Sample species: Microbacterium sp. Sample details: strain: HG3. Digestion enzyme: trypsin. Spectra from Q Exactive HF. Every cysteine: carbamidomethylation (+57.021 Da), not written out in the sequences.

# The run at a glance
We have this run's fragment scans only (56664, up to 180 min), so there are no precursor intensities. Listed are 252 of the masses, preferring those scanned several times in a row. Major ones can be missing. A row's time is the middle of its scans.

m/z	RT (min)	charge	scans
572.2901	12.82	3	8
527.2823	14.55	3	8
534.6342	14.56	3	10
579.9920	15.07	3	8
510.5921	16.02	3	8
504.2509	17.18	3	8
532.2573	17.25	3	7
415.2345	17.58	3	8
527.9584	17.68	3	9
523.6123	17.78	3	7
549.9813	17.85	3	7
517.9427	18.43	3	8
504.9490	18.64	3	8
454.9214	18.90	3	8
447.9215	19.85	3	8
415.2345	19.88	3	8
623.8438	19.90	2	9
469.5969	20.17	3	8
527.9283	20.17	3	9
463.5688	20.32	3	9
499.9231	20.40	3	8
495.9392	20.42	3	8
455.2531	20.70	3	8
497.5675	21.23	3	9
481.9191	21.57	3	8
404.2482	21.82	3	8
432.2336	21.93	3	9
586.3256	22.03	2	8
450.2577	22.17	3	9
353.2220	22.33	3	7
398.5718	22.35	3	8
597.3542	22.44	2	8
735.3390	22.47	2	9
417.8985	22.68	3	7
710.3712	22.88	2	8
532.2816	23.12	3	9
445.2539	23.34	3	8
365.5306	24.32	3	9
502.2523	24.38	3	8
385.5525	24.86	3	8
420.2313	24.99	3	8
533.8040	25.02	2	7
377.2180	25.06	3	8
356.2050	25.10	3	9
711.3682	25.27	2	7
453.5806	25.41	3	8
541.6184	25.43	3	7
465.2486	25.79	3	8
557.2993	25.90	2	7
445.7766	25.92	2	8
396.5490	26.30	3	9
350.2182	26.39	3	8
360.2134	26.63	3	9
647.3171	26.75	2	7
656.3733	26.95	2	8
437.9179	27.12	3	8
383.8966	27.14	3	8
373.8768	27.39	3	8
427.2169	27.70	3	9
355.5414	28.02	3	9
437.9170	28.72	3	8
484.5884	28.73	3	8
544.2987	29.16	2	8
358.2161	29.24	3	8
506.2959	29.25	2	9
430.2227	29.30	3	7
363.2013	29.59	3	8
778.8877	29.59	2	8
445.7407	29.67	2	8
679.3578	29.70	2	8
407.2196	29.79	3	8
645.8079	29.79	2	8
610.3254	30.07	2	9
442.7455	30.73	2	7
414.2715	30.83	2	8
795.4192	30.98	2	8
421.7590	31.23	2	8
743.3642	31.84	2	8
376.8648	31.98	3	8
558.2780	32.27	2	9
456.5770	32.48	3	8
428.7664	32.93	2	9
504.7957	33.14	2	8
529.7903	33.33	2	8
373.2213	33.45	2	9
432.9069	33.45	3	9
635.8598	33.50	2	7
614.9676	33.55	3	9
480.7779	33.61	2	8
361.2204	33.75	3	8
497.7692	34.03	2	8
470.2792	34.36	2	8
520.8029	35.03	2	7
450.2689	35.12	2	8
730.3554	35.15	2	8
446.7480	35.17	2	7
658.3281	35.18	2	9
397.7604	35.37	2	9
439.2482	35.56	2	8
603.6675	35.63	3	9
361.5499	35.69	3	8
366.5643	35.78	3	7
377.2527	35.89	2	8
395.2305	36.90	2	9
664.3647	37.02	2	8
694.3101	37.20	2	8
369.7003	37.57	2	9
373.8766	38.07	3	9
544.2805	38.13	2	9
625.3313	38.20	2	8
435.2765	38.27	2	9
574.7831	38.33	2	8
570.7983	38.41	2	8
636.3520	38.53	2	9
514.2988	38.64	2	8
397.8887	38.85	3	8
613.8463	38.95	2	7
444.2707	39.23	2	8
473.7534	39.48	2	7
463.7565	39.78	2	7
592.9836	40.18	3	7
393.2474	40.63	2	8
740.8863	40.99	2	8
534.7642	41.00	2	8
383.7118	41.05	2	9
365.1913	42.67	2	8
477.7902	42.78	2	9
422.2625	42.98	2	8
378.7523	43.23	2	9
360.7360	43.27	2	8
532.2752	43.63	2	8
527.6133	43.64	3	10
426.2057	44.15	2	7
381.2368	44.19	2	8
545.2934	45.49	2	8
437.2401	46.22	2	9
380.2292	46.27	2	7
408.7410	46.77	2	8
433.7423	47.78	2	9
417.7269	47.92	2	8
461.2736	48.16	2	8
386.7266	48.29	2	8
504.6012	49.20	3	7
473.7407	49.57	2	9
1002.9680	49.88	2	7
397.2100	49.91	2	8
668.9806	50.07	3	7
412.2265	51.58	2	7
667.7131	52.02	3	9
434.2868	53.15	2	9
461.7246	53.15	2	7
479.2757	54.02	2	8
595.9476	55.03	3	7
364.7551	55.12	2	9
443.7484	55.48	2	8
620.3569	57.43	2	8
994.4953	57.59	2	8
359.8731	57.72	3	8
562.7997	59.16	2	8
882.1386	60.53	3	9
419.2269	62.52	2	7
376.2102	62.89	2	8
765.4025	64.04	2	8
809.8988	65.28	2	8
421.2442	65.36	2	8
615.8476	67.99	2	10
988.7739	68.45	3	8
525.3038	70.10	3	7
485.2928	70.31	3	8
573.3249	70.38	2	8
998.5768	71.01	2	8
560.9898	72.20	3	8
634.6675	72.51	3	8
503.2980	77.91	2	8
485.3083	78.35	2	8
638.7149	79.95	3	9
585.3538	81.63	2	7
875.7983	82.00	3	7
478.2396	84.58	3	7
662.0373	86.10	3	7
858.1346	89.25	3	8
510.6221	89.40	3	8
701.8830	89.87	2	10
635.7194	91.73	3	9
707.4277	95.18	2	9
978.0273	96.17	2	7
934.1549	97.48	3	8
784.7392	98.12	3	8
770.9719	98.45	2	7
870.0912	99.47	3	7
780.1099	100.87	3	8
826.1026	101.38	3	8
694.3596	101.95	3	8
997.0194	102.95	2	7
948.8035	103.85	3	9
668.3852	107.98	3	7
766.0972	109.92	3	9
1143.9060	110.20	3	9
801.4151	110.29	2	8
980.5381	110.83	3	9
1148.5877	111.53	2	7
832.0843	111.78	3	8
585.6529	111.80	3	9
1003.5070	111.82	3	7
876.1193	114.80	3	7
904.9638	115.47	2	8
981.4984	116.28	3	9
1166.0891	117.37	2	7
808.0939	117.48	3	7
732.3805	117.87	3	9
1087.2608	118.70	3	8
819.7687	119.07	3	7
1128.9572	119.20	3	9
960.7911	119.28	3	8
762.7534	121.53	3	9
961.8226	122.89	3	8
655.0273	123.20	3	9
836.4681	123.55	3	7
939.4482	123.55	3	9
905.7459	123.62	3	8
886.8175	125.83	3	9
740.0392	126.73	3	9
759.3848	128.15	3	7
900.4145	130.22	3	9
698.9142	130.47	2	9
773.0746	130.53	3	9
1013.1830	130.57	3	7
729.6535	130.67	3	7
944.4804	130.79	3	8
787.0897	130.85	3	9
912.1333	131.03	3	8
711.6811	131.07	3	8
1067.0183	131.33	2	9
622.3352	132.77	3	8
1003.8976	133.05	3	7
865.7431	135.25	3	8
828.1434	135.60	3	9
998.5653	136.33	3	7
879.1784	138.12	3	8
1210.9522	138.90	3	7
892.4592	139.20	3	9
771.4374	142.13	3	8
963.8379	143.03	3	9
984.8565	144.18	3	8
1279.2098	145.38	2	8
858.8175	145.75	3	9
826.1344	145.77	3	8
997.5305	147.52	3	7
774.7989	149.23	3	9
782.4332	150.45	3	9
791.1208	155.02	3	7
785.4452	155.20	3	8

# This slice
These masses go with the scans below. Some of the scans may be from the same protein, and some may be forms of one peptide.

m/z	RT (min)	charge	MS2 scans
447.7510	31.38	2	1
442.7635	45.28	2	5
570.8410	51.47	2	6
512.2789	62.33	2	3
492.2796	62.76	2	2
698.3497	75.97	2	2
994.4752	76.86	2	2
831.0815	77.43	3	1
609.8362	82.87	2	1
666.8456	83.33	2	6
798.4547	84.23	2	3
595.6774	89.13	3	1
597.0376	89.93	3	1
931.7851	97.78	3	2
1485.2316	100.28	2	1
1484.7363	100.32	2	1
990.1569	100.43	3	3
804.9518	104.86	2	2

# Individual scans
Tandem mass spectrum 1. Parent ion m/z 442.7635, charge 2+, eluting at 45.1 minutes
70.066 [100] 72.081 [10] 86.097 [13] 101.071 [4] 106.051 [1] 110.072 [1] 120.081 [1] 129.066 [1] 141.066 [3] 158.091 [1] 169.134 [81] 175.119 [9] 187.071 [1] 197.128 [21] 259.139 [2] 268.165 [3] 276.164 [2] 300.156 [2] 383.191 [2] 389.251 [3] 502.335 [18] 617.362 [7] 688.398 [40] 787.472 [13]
Labelled peaks:
175.119 → y1
276.164 → y2
389.251 → y3
502.335 → y4
617.362 → y5
688.398 → y6
787.472 → y7
197.128 → b2
268.165 → b3
383.191 → b4
158.091 → y1-17
259.139 → y2-17
169.134 → a2
187.071 → AD internal
300.156 → ADL internal
70.066 → imm(P)
72.081 → imm(V)
86.097 → imm(L/I)
Peptide: PVADLLTR
Probability correct: 99%
Protein: Small ribosomal subunit protein uS8 (rpsH, A0A4Y4B6G3, Microbacterium maritypicum)

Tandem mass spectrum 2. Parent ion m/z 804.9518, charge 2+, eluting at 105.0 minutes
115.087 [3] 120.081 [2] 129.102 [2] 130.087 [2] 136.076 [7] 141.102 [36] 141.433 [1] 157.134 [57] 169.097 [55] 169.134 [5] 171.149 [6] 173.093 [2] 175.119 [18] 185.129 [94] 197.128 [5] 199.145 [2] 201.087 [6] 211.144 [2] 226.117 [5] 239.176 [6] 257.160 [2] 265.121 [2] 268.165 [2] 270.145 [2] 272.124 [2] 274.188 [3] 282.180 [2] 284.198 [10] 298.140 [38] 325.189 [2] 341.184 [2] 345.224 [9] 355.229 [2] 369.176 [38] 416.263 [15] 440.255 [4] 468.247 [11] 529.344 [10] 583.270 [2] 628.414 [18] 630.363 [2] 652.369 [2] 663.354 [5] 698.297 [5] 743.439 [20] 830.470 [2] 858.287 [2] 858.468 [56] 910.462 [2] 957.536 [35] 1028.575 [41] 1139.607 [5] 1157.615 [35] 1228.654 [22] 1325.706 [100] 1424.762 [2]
Labelled peaks:
175.119 → y1
274.188 → y2
345.224 → y3
416.263 → y4
529.344 → y5
628.414 → y6
743.439 → y7
858.468 → y8
957.536 → y9
1028.575 → y10
1157.615 → y11
1228.654 → y12
1325.706 → y13
663.354 → y13^2
1424.762 → y14
185.129 → b2
284.198 → b3
652.369 → b7
257.160 → y2-17
1139.607 → y11-18
157.134 → a2
141.102 → PA-28 internal
169.097 → PA internal
169.134 → VP-28 internal
173.093 → AE-28 internal
197.128 → VP internal
201.087 → AE internal
268.165 → VPA internal
272.124 → AEA internal
298.140 → PAE internal
369.176 → PAEA internal
468.247 → PAEAV internal
583.270 → PAEAVD internal
Peptide: AIVPAEAVDDVIAAVR
Probability correct: 99%

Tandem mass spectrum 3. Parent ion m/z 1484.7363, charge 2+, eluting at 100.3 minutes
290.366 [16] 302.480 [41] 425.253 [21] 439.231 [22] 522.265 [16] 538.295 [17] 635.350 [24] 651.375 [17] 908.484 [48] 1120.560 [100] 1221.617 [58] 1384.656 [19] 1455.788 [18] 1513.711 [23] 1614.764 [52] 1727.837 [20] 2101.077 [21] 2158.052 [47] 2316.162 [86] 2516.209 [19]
Labelled peaks:
439.231 → y3
538.295 → y4
651.375 → y5
908.484 → y7
1120.560 → y9
1221.617 → y10
1384.656 → y11
1513.711 → y12
1614.764 → y13
1727.837 → y14
2158.052 → y18
2516.209 → y22
635.350 → b8-18
Peptide: AGGPGITVGTGPFELTEYTPDQEIVYTR
Probability correct: 90%

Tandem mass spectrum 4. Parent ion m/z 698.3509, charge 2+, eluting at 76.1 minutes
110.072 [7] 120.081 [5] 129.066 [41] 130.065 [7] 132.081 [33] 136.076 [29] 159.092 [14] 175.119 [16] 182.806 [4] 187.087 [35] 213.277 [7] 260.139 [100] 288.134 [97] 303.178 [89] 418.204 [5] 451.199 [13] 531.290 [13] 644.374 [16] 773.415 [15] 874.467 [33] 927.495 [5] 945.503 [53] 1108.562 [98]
Labelled peaks:
175.119 → y1
303.178 → y2
418.204 → y3
531.290 → y4
644.374 → y5
773.415 → y6
874.467 → y7
945.503 → y8
1108.562 → y9
288.134 → b2
451.199 → b3
927.495 → y8-18
260.139 → a2
136.076 → imm(Y)
159.092 → imm(W)
Peptide: TWYATEILDQR
Probability correct: 99%

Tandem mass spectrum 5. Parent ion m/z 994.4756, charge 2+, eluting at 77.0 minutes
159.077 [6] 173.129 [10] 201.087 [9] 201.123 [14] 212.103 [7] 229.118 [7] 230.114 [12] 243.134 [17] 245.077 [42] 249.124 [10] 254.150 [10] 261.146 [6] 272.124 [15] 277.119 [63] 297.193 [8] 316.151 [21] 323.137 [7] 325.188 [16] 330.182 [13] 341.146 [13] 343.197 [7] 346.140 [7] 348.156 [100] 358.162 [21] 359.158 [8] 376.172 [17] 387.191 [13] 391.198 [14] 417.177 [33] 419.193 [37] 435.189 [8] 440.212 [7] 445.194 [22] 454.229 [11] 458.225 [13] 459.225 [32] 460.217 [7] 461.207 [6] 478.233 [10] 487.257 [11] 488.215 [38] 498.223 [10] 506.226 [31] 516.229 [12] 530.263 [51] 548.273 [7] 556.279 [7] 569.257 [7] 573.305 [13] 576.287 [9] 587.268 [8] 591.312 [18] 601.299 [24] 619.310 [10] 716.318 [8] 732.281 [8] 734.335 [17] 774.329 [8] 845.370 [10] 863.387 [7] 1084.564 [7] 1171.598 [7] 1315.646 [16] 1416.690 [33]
Labelled peaks:
1084.564 → y9
1171.598 → y10
1315.646 → y12
1416.690 → y13
159.077 → b2
359.158 → b4
341.146 → b4-18
Peptide: GTEANVTGSSGFLAMQYVR
Probability correct: 80%
Protein: HtaA domain-containing protein (PWF71_02330, A0AAJ5VC56, Microbacterium maritypicum), if the peptide is right

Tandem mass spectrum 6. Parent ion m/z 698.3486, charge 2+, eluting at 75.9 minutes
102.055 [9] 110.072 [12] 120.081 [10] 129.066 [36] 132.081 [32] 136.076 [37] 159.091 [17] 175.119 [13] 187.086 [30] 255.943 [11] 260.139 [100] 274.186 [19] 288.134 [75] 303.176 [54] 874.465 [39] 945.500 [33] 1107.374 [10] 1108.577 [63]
The same precursor as scan 4 and at about the same time. Recurring here: that scan's b2, y1, y2, y7 and y8.
Labelled peaks:
175.119 → y1
303.176 → y2
874.465 → y7
945.500 → y8
288.134 → b2
260.139 → a2
102.055 → imm(E)
136.076 → imm(Y)
159.091 → imm(W)
Peptide: TWYATEILDQR
Probability correct: 99%

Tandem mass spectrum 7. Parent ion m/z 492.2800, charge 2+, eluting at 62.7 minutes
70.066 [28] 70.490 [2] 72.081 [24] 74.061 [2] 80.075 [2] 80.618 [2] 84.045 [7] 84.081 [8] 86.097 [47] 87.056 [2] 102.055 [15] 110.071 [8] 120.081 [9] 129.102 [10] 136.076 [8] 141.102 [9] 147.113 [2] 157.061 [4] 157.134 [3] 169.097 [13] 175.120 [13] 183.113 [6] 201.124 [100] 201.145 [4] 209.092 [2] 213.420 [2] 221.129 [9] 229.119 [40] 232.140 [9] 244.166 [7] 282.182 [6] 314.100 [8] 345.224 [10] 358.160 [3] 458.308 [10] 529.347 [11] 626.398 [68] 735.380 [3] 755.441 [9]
Labelled peaks:
175.120 → y1
232.140 → y2
345.224 → y3
458.308 → y4
529.347 → y5
626.398 → y6
755.441 → y7
229.119 → b2
358.160 → b3
201.124 → a2
141.102 → PA-28 internal
169.097 → PA internal
282.182 → PAL internal
70.066 → imm(P)
84.045 → imm(E-18)
86.097 → imm(L/I)
102.055 → imm(E)
Peptide: DLEPALLGR
Probability correct: 99%
Protein: DUF3097 domain-containing protein (F6W70_06235, A0AAD3X494, Microbacterium maritypicum)

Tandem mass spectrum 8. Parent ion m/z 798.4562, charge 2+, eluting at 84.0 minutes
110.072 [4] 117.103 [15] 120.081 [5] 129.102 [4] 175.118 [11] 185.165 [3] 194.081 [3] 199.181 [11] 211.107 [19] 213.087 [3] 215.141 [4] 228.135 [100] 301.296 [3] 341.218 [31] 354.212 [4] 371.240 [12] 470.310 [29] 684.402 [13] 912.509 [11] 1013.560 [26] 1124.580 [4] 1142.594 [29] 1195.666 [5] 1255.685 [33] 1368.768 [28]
Labelled peaks:
175.118 → y1
371.240 → y3
470.310 → y4
1013.560 → y9
1142.594 → y10
1255.685 → y11
1368.768 → y12
228.135 → b2
341.218 → b3
684.402 → b6
912.509 → b8
354.212 → y3-17
1124.580 → y10-18
211.107 → b2-17
215.141 → TI internal
Peptide: VQIIETIDVDVPVR
Probability correct: 99%

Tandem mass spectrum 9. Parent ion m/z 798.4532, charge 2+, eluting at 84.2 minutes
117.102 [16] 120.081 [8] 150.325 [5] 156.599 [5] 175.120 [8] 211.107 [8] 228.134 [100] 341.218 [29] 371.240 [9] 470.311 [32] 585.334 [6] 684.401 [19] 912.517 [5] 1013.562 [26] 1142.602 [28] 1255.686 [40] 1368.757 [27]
Same precursor as scan 8 and at about the same time. Recurring here: scan 8's b8, y1, y3, y4, y9, y10, y11 and y12.
Labelled peaks:
175.120 → y1
371.240 → y3
470.311 → y4
585.334 → y5
1013.562 → y9
1142.602 → y10
1255.686 → y11
1368.757 → y12
228.134 → b2
341.218 → b3
684.401 → b6
912.517 → b8
211.107 → b2-17
Peptide: VQIIETIDVDVPVR
Probability correct: 99%

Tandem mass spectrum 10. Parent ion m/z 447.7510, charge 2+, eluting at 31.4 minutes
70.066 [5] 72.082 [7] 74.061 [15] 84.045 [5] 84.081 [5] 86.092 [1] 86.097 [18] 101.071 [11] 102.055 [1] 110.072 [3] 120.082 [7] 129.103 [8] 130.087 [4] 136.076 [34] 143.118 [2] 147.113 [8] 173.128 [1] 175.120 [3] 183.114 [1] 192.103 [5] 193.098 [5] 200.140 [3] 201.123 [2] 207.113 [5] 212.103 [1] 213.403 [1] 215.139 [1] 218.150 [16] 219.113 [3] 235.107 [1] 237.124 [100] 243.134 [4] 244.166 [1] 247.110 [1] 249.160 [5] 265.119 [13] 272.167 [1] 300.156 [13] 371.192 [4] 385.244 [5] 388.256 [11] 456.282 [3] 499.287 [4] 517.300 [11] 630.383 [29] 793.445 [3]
Labelled peaks:
147.113 → y1
218.150 → y2
388.256 → y4
517.300 → y5
630.383 → y6
793.445 → y7
265.119 → b2
129.103 → y1-18
130.087 → y1-17
200.140 → y2-18
201.123 → y2-17
499.287 → y5-18
247.110 → b2-18
74.061 → a1
237.124 → a2
215.139 → IE-28 internal
243.134 → IE internal
300.156 → IEG internal
371.192 → EGIA internal
84.045 → imm(E-18)
84.081 → imm(K-17)
86.097 → imm(L/I)
102.055 → imm(E)
136.076 → imm(Y)
Peptide: TYIEGIAK
Probability correct: 99%
Protein: HtaA domain-containing protein (PWF71_02330, A0AAJ5VC56, Microbacterium maritypicum)

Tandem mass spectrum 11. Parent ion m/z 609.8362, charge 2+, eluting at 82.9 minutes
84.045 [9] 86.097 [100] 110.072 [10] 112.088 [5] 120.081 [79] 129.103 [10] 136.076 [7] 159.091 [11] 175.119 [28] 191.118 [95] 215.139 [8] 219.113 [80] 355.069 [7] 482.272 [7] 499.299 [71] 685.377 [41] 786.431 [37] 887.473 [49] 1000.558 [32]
Labelled peaks:
175.119 → y1
499.299 → y4
685.377 → y5
786.431 → y6
887.473 → y7
1000.558 → y8
219.113 → b2
482.272 → y4-17
191.118 → a2
215.139 → LT internal
86.097 → imm(L/I)
112.088 → imm(R-17)
120.081 → imm(F)
159.091 → imm(W)
Peptide: AFLTTWPLNR
Probability correct: 99%

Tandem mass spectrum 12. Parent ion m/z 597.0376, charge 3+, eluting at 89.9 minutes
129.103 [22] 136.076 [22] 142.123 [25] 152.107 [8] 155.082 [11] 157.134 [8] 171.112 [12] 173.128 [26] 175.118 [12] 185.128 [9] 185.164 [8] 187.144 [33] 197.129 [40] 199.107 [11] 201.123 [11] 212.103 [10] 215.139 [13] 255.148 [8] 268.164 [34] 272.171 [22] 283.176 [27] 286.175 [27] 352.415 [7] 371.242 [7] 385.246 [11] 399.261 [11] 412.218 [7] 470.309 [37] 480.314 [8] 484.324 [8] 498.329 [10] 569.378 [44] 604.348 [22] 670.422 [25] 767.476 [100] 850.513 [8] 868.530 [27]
Labelled peaks:
175.118 → y1
272.171 → y2
371.242 → y3
470.309 → y4
569.378 → y5
670.422 → y6
767.476 → y7
868.530 → y8
215.139 → b2
286.175 → b3
399.261 → b4
498.329 → b5
255.148 → y2-17
850.513 → y8-18
197.129 → b2-18
268.164 → b3-18
480.314 → b5-18
187.144 → a2
155.082 → GP internal
157.134 → AL-28 internal
171.112 → IG internal
173.128 → VT-28 internal
185.128 → AL internal
199.107 → TP internal
201.123 → VT internal
212.103 → GPG internal
385.246 → TALV internal
Peptide: LTALVIGPGVTPTVVVPR
Probability correct: 75%
Runners-up: LTALVLGPGVTPTVVVPR, 25%
Protein: Aminopeptidase P family protein (F6W70_16780, A0AAD3X220, Microbacterium maritypicum)

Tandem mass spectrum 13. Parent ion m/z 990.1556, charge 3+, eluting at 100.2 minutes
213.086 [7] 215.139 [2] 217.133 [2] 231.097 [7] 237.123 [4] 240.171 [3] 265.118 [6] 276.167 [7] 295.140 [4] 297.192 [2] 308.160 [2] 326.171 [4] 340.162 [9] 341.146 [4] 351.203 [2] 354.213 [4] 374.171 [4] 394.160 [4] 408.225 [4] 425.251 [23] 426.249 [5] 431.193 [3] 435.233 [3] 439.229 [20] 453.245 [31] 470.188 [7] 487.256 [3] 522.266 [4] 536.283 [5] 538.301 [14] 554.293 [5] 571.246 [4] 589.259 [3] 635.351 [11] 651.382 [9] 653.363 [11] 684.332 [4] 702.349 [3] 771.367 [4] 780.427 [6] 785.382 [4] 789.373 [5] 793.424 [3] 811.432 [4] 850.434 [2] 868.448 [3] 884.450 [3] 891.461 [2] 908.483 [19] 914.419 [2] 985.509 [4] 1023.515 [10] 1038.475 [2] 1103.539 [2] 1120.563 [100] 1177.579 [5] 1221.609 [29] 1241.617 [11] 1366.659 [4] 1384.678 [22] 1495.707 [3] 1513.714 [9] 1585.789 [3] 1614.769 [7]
Same neutral mass as scan 3, in a different charge state and at about the same time. Shared peaks include scan 3's y4, y5, y7, y9, y10, y11, y12 and y13.
Labelled peaks:
276.167 → y2
439.229 → y3
538.301 → y4
651.382 → y5
780.427 → y6
908.483 → y7
1023.515 → y8
1120.563 → y9
1221.609 → y10
1384.678 → y11
1513.714 → y12
1614.769 → y13
340.162 → b5
453.245 → b6
554.293 → b7
653.363 → b8
811.432 → b10
868.448 → b11
1241.617 → b14
891.461 → y7-17
1103.539 → y9-17
1366.659 → y11-18
684.332 → y11-17^2
1495.707 → y12-18
435.233 → b6-18
536.283 → b7-18
635.351 → b8-18
793.424 → b10-18
850.434 → b11-18
425.251 → a6
213.086 → PD internal
215.139 → IT internal
231.097 → TE internal
237.123 → YT-28 internal
265.118 → YT internal
341.146 → PDQ internal
374.171 → PFE internal
394.160 → TEY internal
431.193 → GPFE internal
470.188 → PDQE internal
487.256 → PFEL internal
Peptide: AGGPGITVGTGPFELTEYTPDQEIVYTR
Probability correct: 99%

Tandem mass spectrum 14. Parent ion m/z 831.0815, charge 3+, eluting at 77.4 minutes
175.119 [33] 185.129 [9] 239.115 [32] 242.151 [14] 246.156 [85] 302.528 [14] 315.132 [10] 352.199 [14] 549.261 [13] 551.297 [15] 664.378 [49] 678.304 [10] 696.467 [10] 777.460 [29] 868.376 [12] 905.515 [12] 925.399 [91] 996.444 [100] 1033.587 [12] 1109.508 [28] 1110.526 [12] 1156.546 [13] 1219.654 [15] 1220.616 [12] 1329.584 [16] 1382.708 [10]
Labelled peaks:
175.119 → y1
246.156 → y2
549.261 → y5
678.304 → y6
868.376 → y7
925.399 → y8
996.444 → y9
1109.508 → y10
1329.584 → y12
239.115 → b2
352.199 → b3
551.297 → b5
664.378 → b6
777.460 → b7
905.515 → b8
1033.587 → b9
1219.654 → b11
1382.708 → b12
185.129 → IA internal
242.151 → QI internal
315.132 → QEG internal
Peptide: THIAQILQQEGYIAGW[Trp->Kynurenin]ETSDAR
Probability correct: 90%
Protein: Small ribosomal subunit protein uS8 (rpsH, A0A4Y4B6G3, Microbacterium maritypicum)

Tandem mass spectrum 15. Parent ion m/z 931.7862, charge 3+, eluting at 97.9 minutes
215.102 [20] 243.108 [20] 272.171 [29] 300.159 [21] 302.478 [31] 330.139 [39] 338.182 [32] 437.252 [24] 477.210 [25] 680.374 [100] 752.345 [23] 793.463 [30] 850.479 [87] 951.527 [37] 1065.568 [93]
Labelled peaks:
338.182 → y2
437.252 → y3
680.374 → y6
793.463 → y7
850.479 → y8
951.527 → y9
1065.568 → y10
330.139 → b4
477.210 → b5
215.102 → DV internal
243.108 → GGQ internal
Peptide: SGGQFQFGQTVGGDFDVNTGLGSVVYR at M+1
Probability correct: 90%
Protein: HtaA domain-containing protein (PWF71_02330, A0AAJ5VC56, Microbacterium maritypicum)

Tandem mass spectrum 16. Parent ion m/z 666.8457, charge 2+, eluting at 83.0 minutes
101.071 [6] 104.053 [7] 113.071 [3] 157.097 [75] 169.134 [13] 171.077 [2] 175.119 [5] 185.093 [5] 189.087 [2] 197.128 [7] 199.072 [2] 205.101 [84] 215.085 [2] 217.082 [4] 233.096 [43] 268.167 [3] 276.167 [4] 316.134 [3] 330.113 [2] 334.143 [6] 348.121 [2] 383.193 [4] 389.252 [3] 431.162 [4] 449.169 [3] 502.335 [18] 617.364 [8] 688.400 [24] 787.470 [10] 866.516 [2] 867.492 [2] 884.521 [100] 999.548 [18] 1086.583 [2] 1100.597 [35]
Compared with scan 1, the neutral mass is about 448.16 Da heavier. The peaks in common include scan 1's y1, y2, y3, y4, y5, y6 and y7.
Labelled peaks:
175.119 → y1
276.167 → y2
389.252 → y3
502.335 → y4
617.364 → y5
688.400 → y6
787.470 → y7
884.521 → y8
999.548 → y9
1100.597 → y10
233.096 → b2
334.143 → b3
449.169 → b4
866.516 → y8-18
867.492 → y8-17
215.085 → b2-18
316.134 → b3-18
431.162 → b4-18
205.101 → a2
169.134 → PV-28 internal
189.087 → TD-28 internal
197.128 → PV internal
199.072 → TD-18 internal
217.082 → TD internal
268.167 → PVA internal
330.113 → MTD-18 internal
348.121 → MTD internal
383.193 → DPVA internal
104.053 → imm(M)
Peptide: TMTDPVADLLTR
Probability correct: 99%
Protein: Small ribosomal subunit protein uS8 (rpsH, A0A4Y4B6G3, Microbacterium maritypicum)

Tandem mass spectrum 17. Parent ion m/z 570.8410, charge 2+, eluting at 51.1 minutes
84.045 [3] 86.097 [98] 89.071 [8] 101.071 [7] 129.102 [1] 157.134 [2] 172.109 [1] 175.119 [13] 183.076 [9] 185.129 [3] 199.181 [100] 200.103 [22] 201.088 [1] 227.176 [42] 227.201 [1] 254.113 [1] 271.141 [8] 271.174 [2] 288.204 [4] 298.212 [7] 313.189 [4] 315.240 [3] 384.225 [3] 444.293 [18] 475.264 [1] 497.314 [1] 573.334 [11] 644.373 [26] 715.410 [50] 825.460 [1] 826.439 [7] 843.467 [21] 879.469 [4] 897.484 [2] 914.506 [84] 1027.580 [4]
Labelled peaks:
175.119 → y1
288.204 → y2
444.293 → y4
573.334 → y5
644.373 → y6
715.410 → y7
843.467 → y8
914.506 → y9
227.176 → b2
298.212 → b3
497.314 → b5
271.174 → y2-17
825.460 → y8-18
826.439 → y8-17
897.484 → y9-17
199.181 → a2
157.134 → IA-28 internal
172.109 → AQ-28 internal
183.076 → AE-18 internal
185.129 → IA internal
200.103 → AQ internal
201.088 → AE internal
271.141 → AQA internal
313.189 → IAQ internal
384.225 → IAQA internal
84.045 → imm(E-18)
86.097 → imm(L/I)
101.071 → imm(Q)
Peptide: LIAQAAEGVLR
Probability correct: 99%

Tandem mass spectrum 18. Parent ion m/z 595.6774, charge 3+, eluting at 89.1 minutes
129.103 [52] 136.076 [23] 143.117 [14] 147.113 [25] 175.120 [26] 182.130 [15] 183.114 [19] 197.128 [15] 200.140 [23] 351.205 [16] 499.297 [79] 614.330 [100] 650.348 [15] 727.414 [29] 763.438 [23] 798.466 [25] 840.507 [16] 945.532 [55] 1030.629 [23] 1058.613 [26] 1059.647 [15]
Labelled peaks:
175.120 → y1
499.297 → y5
614.330 → y6
727.414 → y7
840.507 → y8
798.466 → b8
945.532 → b9
1058.613 → b10
1030.629 → a10
197.128 → PV internal
Peptide: RLFPLGGGFLIDGAPVR
Probability correct: 90%
Protein: DUF3097 domain-containing protein (F6W70_06235, A0AAD3X494, Microbacterium maritypicum)

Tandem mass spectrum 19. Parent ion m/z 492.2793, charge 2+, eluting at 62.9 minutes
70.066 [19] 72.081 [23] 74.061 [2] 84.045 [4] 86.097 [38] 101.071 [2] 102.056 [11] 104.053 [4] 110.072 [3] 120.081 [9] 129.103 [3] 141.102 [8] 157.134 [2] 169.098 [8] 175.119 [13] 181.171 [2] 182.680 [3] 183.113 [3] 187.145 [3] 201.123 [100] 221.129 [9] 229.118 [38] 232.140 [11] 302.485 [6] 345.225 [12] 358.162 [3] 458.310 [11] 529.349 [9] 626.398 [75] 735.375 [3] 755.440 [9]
The same precursor as scan 7 and at about the same time. Recurring here: that scan's b3, y1, y2, y3, y4, y5, y6 and y7.
Labelled peaks:
175.119 → y1
232.140 → y2
345.225 → y3
458.310 → y4
529.349 → y5
626.398 → y6
755.440 → y7
229.118 → b2
358.162 → b3
201.123 → a2
141.102 → PA-28 internal
169.098 → PA internal
70.066 → imm(P)
84.045 → imm(E-18)
86.097 → imm(L/I)
102.056 → imm(E)
Peptide: DLEPALLGR
Probability correct: 99%
Protein: DUF3097 domain-containing protein (F6W70_06235, A0AAD3X494, Microbacterium maritypicum)

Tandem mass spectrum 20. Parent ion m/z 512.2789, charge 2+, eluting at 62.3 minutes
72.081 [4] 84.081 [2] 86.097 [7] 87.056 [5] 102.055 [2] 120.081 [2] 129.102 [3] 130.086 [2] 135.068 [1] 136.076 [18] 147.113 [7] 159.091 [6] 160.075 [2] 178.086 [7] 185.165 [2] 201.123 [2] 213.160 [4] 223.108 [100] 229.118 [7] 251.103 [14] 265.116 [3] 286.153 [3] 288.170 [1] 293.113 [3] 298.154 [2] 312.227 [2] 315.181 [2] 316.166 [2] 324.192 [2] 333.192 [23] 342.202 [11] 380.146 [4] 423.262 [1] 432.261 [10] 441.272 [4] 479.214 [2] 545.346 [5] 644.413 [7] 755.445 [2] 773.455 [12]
Labelled peaks:
147.113 → y1
333.192 → y2
432.261 → y3
545.346 → y4
644.413 → y5
773.455 → y6
251.103 → b2
380.146 → b3
479.214 → b4
129.102 → y1-18
130.086 → y1-17
315.181 → y2-18
316.166 → y2-17
755.445 → y6-18
223.108 → a2
185.165 → VI-28 internal
201.123 → EV-28 internal
213.160 → VI internal
229.118 → EV internal
265.116 → YE-28 internal
286.153 → VW internal
293.113 → YE internal
312.227 → VIV internal
324.192 → EVI-18 internal
342.202 → EVI internal
441.272 → EVIV internal
72.081 → imm(V)
84.081 → imm(K-17)
86.097 → imm(L/I)
102.055 → imm(E)
136.076 → imm(Y)
159.091 → imm(W)
Peptide: SYEVIVWK
Probability correct: 99%
Protein: HtaA domain-containing protein (PWF71_02330, A0AAJ5VC56, Microbacterium maritypicum)

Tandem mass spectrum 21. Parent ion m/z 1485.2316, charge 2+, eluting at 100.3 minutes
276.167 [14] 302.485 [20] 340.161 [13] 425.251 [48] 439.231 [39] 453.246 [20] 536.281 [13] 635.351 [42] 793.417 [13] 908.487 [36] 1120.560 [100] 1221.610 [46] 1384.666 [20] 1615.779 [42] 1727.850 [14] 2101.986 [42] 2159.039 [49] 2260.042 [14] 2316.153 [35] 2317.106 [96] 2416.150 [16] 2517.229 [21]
Labelled peaks: no ion series assigned
Peptide: no peptide assigned

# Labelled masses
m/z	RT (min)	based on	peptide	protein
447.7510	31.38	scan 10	TYIEGIAK	HtaA domain-containing protein (A0AAJ5VC56)
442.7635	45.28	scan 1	PVADLLTR	rpsH
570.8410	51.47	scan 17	LIAQAAEGVLR	-
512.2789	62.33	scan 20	SYEVIVWK	HtaA domain-containing protein (A0AAJ5VC56)
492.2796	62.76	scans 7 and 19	DLEPALLGR	DUF3097 domain-containing protein (A0AAD3X494)
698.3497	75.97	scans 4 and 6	TWYATEILDQR	-
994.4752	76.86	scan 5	GTEANVTGSSGFLAMQYVR (uncertain)	HtaA domain-containing protein (A0AAJ5VC56), if the peptide is right
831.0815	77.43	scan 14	THIAQILQQEGYIAGW[Trp->Kynurenin]ETSDAR	rpsH
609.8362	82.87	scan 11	AFLTTWPLNR	-
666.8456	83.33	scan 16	TMTDPVADLLTR	rpsH
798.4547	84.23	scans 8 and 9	VQIIETIDVDVPVR	-
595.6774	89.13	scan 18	RLFPLGGGFLIDGAPVR	DUF3097 domain-containing protein (A0AAD3X494)
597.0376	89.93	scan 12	LTALVIGPGVTPTVVVPR (I or L uncertain)	Aminopeptidase P family protein (A0AAD3X220)
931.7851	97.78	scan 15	SGGQFQFGQTVGGDFDVNTGLGSVVYR at M+1	HtaA domain-containing protein (A0AAJ5VC56)
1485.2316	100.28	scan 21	unlabelled	-
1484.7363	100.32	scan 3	AGGPGITVGTGPFELTEYTPDQEIVYTR	-
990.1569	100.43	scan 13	AGGPGITVGTGPFELTEYTPDQEIVYTR	-
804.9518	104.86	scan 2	AIVPAEAVDDVIAAVR	-

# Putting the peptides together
- Scans 1, 14 and 16: 3 peptides of Small ribosomal subunit protein uS8 (rpsH, A0A4Y4B6G3, Microbacterium maritypicum). These scans cover residues 2-13 and 34-55 of its 132 residues.
- Scans 7, 18 and 19: 2 peptides of DUF3097 domain-containing protein (F6W70_06235, A0AAD3X494, Microbacterium maritypicum). These scans cover residues 62-78 and 258-266 of its 279 residues.
- Scans 10, 15 and 20: 3 peptides of HtaA domain-containing protein (PWF71_02330, A0AAJ5VC56, Microbacterium maritypicum). These scans cover residues 723-730, 930-956 and 1192-1199 of its 1408 residues. Scan 5 may belong here too.